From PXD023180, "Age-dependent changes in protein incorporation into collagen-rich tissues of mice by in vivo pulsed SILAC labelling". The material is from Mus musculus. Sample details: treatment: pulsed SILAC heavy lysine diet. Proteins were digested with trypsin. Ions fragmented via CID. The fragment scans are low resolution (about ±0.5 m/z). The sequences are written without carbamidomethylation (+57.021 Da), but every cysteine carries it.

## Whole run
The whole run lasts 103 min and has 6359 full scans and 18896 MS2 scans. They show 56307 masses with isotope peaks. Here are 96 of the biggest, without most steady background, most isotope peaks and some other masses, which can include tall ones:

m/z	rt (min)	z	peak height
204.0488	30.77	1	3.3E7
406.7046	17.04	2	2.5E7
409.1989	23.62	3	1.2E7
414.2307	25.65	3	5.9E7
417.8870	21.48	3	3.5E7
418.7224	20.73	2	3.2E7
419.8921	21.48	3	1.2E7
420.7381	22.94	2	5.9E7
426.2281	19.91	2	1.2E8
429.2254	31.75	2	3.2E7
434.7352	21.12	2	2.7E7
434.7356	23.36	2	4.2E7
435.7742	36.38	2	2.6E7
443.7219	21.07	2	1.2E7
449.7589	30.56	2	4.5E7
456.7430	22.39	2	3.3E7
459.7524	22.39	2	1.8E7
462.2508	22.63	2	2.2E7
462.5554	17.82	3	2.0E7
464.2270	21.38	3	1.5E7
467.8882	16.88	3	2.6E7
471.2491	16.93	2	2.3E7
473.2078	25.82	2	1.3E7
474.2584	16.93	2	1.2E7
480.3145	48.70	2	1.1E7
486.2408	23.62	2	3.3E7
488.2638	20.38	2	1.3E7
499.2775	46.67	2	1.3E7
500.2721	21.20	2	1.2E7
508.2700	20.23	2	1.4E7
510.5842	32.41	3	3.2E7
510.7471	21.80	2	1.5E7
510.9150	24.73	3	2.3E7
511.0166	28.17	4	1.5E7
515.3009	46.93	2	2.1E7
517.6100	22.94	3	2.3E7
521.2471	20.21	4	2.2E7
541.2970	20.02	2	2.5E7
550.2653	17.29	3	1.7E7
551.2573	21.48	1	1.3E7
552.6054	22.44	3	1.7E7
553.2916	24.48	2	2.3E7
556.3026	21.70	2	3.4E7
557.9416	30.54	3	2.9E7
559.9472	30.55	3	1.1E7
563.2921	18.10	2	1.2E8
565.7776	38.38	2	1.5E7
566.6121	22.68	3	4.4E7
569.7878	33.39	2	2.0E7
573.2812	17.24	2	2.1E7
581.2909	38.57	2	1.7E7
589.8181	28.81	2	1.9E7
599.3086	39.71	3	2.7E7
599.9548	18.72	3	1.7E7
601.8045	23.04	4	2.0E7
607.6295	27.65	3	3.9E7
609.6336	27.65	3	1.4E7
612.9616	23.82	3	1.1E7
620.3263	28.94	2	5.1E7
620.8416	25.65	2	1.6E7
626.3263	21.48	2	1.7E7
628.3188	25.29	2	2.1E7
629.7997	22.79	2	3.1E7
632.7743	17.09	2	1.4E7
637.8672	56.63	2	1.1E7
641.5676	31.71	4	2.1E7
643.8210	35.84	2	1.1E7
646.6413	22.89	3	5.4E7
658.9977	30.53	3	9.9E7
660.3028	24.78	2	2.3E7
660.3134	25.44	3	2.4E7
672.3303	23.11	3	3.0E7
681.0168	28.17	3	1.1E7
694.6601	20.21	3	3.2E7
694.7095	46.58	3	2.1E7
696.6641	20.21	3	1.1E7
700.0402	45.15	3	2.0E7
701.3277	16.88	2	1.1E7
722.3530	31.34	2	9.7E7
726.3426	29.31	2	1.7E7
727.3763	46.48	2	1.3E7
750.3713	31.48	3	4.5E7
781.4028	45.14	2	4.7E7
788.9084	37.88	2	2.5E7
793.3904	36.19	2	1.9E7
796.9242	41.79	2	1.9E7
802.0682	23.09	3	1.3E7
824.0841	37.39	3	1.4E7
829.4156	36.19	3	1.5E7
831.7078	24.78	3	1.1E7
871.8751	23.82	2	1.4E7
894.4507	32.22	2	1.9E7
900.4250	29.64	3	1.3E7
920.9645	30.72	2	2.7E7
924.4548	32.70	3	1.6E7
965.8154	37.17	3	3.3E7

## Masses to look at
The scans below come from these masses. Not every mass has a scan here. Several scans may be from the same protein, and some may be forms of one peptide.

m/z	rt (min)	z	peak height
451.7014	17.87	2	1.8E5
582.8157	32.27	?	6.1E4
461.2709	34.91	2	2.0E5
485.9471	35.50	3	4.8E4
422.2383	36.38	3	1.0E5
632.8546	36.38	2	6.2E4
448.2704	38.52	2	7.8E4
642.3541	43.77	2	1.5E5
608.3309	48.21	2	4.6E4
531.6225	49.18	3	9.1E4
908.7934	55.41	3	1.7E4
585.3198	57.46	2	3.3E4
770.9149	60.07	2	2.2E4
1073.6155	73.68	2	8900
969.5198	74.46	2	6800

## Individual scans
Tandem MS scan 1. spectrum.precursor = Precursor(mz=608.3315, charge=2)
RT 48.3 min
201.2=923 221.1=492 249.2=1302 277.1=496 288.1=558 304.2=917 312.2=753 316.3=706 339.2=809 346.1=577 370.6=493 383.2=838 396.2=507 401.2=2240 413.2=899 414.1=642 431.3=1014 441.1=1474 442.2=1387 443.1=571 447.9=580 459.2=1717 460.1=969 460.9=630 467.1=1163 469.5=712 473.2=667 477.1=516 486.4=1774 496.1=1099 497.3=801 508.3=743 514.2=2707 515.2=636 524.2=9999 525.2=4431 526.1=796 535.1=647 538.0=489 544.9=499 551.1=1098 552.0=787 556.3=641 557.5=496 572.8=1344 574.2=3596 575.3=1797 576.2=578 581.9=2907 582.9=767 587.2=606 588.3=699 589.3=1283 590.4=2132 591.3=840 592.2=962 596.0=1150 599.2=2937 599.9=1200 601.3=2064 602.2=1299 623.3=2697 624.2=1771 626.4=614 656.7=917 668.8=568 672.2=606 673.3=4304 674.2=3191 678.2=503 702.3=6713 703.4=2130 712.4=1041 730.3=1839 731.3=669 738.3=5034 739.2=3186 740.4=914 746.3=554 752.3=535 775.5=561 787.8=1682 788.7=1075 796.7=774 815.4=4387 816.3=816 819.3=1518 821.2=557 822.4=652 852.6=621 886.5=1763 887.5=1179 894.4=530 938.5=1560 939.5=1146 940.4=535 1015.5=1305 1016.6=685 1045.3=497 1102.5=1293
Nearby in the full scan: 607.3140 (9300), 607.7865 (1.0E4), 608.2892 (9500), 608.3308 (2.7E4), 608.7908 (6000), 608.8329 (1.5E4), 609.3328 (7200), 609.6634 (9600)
Fragment matches:
339.2	y3
486.4	y4
601.3	y5
702.3	y6
815.4	y7
886.5	y8
1015.5	y9
508.3	y9^2
1102.5	y10
201.2	b2
401.2	b4
514.2	b5
730.3	b7
312.2	b3-18
383.2	b4-18
599.2	prec-18^2
515.2	b5 13C
703.4	y6 13C
731.3	b7 13C
816.3	y7 13C
887.5	y8 13C
1016.6	y9 13C
Rank 1: LSEALTDFSVK[+6.0201]
Assignment confidence: 99%
From: Plasma protease C1 inhibitor (Serping1, P97290)

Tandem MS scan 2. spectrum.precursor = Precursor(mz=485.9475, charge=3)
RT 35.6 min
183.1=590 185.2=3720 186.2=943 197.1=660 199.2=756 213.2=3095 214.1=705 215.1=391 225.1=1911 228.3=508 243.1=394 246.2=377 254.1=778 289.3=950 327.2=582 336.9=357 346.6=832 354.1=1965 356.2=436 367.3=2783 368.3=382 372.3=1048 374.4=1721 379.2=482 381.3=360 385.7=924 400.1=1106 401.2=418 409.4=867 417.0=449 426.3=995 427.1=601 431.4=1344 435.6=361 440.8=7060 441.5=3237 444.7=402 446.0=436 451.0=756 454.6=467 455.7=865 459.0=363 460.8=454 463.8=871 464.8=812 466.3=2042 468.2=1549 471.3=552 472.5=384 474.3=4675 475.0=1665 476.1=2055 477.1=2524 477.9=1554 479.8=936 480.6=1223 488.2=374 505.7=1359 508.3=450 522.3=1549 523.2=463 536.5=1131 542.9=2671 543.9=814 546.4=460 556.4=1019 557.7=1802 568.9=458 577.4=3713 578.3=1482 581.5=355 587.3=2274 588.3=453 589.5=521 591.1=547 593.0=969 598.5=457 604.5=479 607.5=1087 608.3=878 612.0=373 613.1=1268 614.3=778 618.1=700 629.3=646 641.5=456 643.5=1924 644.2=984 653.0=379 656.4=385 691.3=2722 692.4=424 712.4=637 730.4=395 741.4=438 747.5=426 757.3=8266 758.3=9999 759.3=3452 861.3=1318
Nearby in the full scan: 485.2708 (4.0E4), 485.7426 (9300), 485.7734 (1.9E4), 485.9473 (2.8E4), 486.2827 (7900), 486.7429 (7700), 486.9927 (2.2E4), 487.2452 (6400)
Fragment matches:
254.1	y2
367.3	y3
577.4	y5
289.3	y5^2
691.3	y6
426.3	y7^2
476.1	y8^2
542.9	y9^2
607.5	y10^2
243.1	b2
372.3	b3
225.1	b2-18
354.1	b3-18
587.3	b5-18
593.0	b10-18^2
368.3	y3 13C
578.3	y5 13C
692.4	y6 13C
Rank 1: ELEK[+6.0201]VCNPIITK[+6.0201]
Assignment confidence: 99%
From: Heat shock cognate 71 kDa protein (Hspa8, P63017)

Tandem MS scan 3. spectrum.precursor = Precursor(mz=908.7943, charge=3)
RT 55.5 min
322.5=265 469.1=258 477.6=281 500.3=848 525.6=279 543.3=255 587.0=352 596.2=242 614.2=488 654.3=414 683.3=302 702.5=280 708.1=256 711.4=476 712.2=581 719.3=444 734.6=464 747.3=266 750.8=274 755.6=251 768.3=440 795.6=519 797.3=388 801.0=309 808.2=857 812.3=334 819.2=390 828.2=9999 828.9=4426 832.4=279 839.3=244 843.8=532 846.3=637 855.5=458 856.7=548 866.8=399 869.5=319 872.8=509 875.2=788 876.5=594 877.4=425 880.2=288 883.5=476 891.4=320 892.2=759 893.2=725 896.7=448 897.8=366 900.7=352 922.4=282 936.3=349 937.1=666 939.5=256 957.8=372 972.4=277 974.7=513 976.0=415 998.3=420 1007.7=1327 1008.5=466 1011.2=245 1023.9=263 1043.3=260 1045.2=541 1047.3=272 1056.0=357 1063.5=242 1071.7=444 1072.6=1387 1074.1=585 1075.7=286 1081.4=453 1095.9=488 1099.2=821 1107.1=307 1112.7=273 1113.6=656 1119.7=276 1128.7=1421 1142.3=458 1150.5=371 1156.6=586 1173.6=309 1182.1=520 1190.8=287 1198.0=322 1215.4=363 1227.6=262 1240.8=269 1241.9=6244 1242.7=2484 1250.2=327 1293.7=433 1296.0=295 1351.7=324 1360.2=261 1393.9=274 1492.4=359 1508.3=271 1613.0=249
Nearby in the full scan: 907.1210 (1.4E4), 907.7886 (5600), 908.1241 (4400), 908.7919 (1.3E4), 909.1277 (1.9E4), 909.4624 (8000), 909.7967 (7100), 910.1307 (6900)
Fragment matches:
500.3	y4
1007.7	y20^2
1128.7	y22^2
1241.9	y24^2
828.2	y24^3
469.1	b4
711.4	b6
1112.7	b11
Rank 1: IEPELEGSSAVTSHDSSTNGLISFIK[+6.0201]
Assignment confidence: 99%
From: Glucose-6-phosphate isomerase (Gpi, P06745)

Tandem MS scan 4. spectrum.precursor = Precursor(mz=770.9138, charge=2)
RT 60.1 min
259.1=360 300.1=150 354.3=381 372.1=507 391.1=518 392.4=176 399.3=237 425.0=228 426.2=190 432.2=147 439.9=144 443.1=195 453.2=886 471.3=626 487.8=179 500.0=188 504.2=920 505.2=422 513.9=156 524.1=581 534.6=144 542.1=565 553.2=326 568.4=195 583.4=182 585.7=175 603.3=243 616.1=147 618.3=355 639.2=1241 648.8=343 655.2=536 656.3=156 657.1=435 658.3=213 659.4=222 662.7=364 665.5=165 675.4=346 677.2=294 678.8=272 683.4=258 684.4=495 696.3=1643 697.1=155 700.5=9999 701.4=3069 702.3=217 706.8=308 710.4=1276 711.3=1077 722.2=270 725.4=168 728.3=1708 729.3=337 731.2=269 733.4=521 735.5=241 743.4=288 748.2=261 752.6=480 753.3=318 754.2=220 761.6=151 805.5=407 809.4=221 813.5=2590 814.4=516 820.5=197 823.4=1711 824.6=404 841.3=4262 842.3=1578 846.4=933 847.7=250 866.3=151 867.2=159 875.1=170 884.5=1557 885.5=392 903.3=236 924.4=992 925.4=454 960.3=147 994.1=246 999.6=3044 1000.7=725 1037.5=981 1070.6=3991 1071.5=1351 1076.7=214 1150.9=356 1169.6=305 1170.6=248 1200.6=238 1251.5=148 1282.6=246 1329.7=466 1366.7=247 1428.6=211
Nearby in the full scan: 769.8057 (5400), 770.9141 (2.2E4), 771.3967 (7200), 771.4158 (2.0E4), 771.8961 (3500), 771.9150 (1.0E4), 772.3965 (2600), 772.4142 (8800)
Fragment matches:
391.1	y3
504.2	y4
603.3	y5
700.5	y6
813.5	y7
884.5	y8
999.6	y9
1070.6	y10
1169.6	y11
259.1	b2
372.1	b3
471.3	b4
542.1	b5
728.3	b7
841.3	b8
1037.5	b10
1366.7	b13
683.4	y6-17
354.3	b3-18
453.2	b4-18
639.2	b6-18
710.4	b7-18
823.4	b8-18
505.2	y4 13C
701.4	y6 13C
729.3	b7 13C
814.4	y7 13C
824.6	b8-18 13C
842.3	b8 13C
885.5	y8 13C
1000.7	y9 13C
1071.5	y10 13C
1170.6	y11 13C
Rank 1: EELVADALPVLTDR
Assignment confidence: 99%
From: Plakophilin-1 (Pkp1, P97350)

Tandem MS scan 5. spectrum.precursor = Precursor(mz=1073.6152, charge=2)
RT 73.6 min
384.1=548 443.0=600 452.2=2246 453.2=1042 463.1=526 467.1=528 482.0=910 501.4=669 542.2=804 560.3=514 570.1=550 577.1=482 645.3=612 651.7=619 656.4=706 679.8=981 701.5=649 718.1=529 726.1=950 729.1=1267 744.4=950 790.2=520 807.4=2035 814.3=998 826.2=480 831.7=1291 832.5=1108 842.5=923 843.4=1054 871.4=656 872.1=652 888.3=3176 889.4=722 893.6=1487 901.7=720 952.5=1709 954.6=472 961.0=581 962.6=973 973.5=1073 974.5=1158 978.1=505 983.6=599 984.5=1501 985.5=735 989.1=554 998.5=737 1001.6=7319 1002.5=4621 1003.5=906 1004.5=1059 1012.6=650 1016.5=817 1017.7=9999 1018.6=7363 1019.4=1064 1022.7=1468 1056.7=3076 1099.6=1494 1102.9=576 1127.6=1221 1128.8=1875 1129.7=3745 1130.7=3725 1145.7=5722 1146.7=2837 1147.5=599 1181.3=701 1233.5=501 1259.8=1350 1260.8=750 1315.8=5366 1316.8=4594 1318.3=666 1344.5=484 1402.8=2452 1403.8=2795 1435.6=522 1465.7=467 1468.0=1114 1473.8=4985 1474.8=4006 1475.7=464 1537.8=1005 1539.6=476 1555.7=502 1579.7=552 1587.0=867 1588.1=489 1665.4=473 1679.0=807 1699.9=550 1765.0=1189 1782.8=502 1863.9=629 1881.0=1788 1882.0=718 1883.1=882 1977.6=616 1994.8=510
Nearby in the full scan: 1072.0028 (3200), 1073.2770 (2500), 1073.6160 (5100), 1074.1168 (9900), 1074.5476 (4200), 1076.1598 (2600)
Fragment matches:
452.2	y4
807.4	y7
1017.7	y9
1145.7	y10
1315.8	y12
1402.8	y13
1473.8	y14
1587.0	y15
1699.9	y16
560.3	b5
744.4	b7
888.3	b9
1001.6	b10
1129.7	b11
1468.0	b14
1881.0	b18
1127.6	y10-18
1128.8	y10-17
542.2	b5-18
983.6	b10-18
1863.9	b18-17
645.3	a6
973.5	a10
889.4	b9 13C
1002.5	b10 13C
1018.6	y9 13C
1146.7	y10 13C
1316.8	y12 13C
1474.8	y14 13C
1588.1	y15 13C
1882.0	b18 13C
Rank 1: MISDLIASGIQPLQNLSVLK[+6.0201]
Assignment confidence: 99%
From: Maleylacetoacetate isomerase (Gstz1, Q9WVL0)

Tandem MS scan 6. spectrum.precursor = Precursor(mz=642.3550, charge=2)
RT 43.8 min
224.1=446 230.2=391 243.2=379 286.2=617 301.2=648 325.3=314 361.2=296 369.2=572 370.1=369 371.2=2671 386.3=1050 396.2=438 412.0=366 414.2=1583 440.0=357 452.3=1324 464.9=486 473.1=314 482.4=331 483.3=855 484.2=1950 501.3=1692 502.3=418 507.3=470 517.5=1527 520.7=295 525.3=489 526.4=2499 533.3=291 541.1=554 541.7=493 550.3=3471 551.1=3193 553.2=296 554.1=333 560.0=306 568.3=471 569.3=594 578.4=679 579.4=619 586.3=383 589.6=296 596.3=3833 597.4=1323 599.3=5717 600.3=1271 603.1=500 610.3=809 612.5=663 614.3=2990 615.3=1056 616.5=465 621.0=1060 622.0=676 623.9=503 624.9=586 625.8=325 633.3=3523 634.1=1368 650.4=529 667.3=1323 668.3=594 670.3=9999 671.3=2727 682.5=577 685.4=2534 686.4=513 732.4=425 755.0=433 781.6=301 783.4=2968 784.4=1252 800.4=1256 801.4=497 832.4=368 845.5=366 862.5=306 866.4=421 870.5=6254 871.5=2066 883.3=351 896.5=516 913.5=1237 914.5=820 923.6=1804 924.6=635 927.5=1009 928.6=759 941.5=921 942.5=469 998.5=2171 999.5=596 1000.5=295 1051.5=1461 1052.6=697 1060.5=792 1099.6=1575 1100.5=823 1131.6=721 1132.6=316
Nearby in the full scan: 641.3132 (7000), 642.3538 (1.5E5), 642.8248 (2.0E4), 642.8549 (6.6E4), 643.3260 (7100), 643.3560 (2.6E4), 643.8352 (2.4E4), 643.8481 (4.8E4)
Fragment matches:
224.1	y2
371.2	y3
484.2	y4
599.3	y5
670.3	y6
783.4	y7
870.5	y8
941.5	y9
998.5	y10
1099.6	y11
550.3	y11^2
286.2	b3
414.2	b5
501.3	b6
614.3	b7
685.4	b8
800.4	b9
913.5	b10
1060.5	b11
1131.6	b12
396.2	b5-18
483.3	b6-18
596.3	b7-18
667.3	b8-18
386.3	a5
586.3	a7
633.3	prec-18^2
502.3	b6 13C
597.4	b7-18 13C
600.3	y5 13C
615.3	b7 13C
668.3	b8-18 13C
671.3	y6 13C
686.4	b8 13C
784.4	y7 13C
801.4	b9 13C
871.5	y8 13C
914.5	b10 13C
942.5	y9 13C
999.5	y10 13C
1100.5	y11 13C
1132.6	b12 13C
Rank 1: AITGASLADIM[+15.9949]AK[+6.0201]
Assignment confidence: 99%
From: Large ribosomal subunit protein eL24 (Rpl24, Q8BP67)

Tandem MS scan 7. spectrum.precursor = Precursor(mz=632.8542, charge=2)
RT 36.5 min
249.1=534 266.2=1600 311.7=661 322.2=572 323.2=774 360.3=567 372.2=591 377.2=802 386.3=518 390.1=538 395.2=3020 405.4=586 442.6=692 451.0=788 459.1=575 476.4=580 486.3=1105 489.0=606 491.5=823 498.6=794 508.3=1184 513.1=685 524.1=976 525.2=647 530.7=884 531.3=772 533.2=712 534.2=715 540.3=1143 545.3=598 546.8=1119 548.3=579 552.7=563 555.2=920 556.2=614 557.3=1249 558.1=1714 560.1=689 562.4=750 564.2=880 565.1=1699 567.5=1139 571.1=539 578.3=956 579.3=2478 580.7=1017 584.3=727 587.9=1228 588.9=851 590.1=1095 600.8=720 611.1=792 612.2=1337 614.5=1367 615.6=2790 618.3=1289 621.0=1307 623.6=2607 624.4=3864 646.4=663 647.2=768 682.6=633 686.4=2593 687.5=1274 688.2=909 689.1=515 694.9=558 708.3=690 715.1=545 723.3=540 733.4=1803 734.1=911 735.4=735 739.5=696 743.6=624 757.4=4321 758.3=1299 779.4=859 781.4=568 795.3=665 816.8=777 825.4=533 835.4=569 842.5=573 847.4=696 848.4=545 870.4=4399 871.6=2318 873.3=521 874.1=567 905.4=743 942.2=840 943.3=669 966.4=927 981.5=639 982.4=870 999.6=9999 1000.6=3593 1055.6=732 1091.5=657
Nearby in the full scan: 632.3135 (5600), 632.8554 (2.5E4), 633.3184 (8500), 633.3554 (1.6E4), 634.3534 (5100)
Fragment matches:
323.2	y3
486.3	y4
557.3	y5
686.4	y6
757.4	y7
870.4	y8
999.6	y9
567.5	y10^2
266.2	b2
395.2	b3
508.3	b4
579.3	b5
708.3	b6
779.4	b7
1055.6	b9
540.3	y5-17
739.5	y7-18
981.5	y9-18
249.1	b2-17
377.2	b3-18
687.5	y6 13C
758.3	y7 13C
871.6	y8 13C
1000.6	y9 13C
Rank 1: MK[+6.0201]EIAEAYLGK[+6.0201]
Assignment confidence: 99%
From: Heat shock cognate 71 kDa protein (Hspa8, P63017)

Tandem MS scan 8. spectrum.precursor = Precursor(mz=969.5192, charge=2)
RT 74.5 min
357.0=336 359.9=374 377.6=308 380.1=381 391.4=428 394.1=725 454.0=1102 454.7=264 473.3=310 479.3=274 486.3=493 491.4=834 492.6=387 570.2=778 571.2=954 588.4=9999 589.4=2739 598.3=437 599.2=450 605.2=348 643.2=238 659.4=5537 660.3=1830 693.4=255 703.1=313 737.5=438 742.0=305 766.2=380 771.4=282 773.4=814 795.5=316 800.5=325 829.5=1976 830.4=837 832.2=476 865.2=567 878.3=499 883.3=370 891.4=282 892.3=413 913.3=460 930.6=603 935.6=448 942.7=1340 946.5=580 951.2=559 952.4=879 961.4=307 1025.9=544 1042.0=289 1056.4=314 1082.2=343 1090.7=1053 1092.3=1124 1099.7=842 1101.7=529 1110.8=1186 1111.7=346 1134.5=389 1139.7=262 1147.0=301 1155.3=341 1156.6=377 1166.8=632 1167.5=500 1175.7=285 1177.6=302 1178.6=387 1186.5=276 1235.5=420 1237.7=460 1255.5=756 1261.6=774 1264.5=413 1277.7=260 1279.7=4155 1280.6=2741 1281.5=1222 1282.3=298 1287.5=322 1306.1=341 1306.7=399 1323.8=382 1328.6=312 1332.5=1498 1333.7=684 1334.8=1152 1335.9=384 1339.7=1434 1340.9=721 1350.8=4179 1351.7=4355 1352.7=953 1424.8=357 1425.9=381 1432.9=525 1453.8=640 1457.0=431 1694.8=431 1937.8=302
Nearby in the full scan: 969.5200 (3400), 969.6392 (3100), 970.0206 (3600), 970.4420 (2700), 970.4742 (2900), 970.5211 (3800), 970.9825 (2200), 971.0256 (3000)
Fragment matches:
491.4	y5
588.4	y6
659.4	y7
829.5	y9
942.7	y10
1339.7	y13
486.3	b4
599.2	b5
1279.7	b11
1350.8	b12
473.3	y5-18
1261.6	b11-18
571.2	a5 or y6-17
589.4	y6 13C
660.3	y7 13C
830.4	y9 13C
1280.6	b11 13C
1340.9	y13 13C
1351.7	b12 13C
Rank 1: EENIIYSFLGLAPPPGSK[+6.0201]
Assignment confidence: 98%
From: SH3 domain-binding glutamic acid-rich protein (Sh3bgr, Q9WUZ7)

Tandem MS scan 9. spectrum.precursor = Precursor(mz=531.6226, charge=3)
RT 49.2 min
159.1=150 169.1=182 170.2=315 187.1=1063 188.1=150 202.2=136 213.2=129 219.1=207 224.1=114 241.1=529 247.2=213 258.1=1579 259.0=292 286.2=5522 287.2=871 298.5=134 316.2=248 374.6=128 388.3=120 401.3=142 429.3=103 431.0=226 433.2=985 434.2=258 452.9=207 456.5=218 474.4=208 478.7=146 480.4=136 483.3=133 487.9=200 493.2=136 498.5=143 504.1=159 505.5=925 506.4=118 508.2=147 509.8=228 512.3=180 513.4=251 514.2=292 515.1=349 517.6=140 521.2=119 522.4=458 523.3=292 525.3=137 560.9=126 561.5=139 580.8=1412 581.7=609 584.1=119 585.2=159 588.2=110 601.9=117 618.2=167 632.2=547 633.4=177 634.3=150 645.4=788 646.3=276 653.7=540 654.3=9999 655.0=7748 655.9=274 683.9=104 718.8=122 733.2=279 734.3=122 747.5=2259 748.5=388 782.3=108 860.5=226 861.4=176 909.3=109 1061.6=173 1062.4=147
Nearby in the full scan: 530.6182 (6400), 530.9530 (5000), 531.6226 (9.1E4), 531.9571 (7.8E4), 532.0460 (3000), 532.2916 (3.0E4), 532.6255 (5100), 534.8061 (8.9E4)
Fragment matches:
474.4	y4
632.2	y6
860.5	y8
487.9	y9^2
580.8	y11^2
654.3	y12^2
286.2	b2
433.2	b3
733.2	b6
509.8	b9^2
522.4	y10-18^2
645.4	y12-18^2
514.2	b4-18
258.1	a2
747.5	y13^2 or y7
434.2	b3 13C
633.4	y6 13C
734.3	b6 13C
Rank 1: VWFVSNIDGTHIAK[+6.0201]
Assignment confidence: 99%
From: Glucose-6-phosphate isomerase (Gpi, P06745)

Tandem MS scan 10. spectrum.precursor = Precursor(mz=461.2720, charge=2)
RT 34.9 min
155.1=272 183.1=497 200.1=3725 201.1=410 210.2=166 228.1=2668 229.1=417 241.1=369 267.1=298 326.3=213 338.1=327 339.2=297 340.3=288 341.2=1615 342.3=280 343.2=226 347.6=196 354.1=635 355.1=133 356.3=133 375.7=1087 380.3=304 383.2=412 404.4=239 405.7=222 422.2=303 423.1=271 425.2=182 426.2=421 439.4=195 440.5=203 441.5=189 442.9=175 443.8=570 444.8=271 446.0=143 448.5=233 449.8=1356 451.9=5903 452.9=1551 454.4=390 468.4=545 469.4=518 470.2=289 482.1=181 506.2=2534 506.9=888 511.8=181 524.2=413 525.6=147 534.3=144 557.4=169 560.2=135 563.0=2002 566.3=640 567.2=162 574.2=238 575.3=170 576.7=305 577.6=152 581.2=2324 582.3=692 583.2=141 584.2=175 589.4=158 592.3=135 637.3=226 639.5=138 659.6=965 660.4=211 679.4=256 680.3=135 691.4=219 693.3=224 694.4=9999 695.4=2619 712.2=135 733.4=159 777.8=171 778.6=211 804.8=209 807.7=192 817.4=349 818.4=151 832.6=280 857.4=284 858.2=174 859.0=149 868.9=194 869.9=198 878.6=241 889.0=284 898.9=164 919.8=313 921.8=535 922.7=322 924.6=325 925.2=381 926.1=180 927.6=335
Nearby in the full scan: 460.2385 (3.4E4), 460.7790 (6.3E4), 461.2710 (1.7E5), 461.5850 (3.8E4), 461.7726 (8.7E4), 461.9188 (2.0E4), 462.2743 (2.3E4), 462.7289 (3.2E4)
Fragment matches:
581.2	y5
694.4	y6
228.1	b2
341.2	b3
454.4	b4
566.3	b5-17
200.1	a2
451.9	prec-18^2
567.2	b5-17 13C
582.3	y5 13C
Rank 1: NIILEEGK[+6.0201]
Assignment confidence: 98%
From: Cofilin-1 (Cfl1, P18760)

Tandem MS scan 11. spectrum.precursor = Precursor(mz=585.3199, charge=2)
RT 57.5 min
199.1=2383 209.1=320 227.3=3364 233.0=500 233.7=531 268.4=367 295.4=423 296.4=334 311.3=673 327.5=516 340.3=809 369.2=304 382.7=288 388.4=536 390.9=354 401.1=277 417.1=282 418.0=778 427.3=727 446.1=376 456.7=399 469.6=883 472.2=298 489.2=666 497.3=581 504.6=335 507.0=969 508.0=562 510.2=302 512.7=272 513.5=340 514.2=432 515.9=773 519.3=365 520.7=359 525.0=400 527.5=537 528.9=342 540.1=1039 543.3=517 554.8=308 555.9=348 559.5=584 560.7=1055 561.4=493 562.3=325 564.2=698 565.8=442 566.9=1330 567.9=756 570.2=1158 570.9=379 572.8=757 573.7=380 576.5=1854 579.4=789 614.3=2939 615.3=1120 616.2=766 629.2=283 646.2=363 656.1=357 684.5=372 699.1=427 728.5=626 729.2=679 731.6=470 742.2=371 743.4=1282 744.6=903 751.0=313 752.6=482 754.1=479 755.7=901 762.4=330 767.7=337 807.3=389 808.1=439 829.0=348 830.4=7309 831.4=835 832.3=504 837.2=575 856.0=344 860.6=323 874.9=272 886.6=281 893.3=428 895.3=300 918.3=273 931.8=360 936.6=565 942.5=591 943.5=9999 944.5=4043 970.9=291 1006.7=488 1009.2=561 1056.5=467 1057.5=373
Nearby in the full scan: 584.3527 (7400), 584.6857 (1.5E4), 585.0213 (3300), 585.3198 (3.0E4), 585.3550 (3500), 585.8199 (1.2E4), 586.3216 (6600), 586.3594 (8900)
Fragment matches:
311.3	y3
497.3	y4
743.4	y6
830.4	y7
943.5	y8
1056.5	y9
227.3	b2
340.3	b3
427.3	b4
209.1	b2-18
199.1	a2
576.5	prec-18^2
831.4	y7 13C
944.5	y8 13C
1057.5	y9 13C
Rank 1: LLLSDMWASK[+6.0201]
Assignment confidence: 99%
From: Plakophilin-1 (Pkp1, P97350)

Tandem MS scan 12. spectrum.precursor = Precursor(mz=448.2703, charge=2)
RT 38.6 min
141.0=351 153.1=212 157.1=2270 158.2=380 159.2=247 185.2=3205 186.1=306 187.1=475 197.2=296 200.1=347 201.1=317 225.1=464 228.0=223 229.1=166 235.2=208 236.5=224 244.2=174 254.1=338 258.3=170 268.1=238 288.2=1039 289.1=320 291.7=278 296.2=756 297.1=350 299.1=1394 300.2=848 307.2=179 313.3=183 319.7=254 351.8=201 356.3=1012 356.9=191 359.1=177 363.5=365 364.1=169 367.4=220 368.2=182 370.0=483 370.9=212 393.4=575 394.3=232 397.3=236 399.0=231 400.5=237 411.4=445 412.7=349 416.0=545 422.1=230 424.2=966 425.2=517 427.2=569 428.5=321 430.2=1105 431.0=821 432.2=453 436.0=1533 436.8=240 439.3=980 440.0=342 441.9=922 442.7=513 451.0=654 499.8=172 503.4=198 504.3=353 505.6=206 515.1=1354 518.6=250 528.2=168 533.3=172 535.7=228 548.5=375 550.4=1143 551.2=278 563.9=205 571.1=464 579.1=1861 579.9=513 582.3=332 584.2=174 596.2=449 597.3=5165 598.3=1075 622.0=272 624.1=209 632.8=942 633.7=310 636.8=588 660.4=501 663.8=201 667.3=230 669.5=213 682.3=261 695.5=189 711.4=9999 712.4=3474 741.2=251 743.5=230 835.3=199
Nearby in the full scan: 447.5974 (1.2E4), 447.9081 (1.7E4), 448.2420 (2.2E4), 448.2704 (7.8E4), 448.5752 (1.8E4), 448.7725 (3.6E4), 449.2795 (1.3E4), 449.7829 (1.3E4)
Fragment matches:
153.1	y1
300.2	y2
597.3	y5
711.4	y6
356.3	y6^2
185.2	b2
299.1	b3
743.5	b7
157.1	a2
439.3	prec-18^2
598.3	y5 13C
712.4	y6 13C
Rank 1: ALNPTVFK[+6.0201]
Assignment confidence: 99%
From: Plasma protease C1 inhibitor (Serping1, P97290)

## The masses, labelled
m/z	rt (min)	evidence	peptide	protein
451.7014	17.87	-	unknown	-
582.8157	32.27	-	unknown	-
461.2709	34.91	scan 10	NIILEEGK[+6.0201]	Cfl1
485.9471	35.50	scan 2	ELEK[+6.0201]VCNPIITK[+6.0201]	Hspa8
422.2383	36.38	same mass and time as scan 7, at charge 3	MK[+6.0201]EIAEAYLGK[+6.0201]	Hspa8
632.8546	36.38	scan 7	MK[+6.0201]EIAEAYLGK[+6.0201]	Hspa8
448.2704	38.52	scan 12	ALNPTVFK[+6.0201]	Serping1
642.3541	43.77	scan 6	AITGASLADIM[+15.9949]AK[+6.0201]	Rpl24
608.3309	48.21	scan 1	LSEALTDFSVK[+6.0201]	Serping1
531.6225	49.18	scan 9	VWFVSNIDGTHIAK[+6.0201]	Gpi
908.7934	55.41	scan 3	IEPELEGSSAVTSHDSSTNGLISFIK[+6.0201]	Gpi
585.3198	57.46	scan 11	LLLSDMWASK[+6.0201]	Pkp1
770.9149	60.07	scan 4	EELVADALPVLTDR	Pkp1
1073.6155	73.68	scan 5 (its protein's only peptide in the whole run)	MISDLIASGIQPLQNLSVLK[+6.0201]	Gstz1 (rests on one peptide)
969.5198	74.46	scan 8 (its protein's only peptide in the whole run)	EENIIYSFLGLAPPPGSK[+6.0201]	Sh3bgr (rests on one peptide)

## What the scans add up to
- Scans 1 and 12: 2 peptides of Plasma protease C1 inhibitor (Serping1, P97290). These scans cover residues 147-157 and 377-384 of its 504 residues.
- Scans 2 and 7: 2 peptides of Heat shock cognate 71 kDa protein (Hspa8, P63017). These scans cover residues 127-137 and 598-609 of its 646 residues.
- Scans 3 and 9: 2 peptides of Glucose-6-phosphate isomerase (Gpi, P06745). These scans cover residues 181-194 and 525-550 of its 558 residues.
- Scans 4 and 11: 2 peptides of Plakophilin-1 (Pkp1, P97350). These scans cover residues 366-379 and 687-696 of its 728 residues.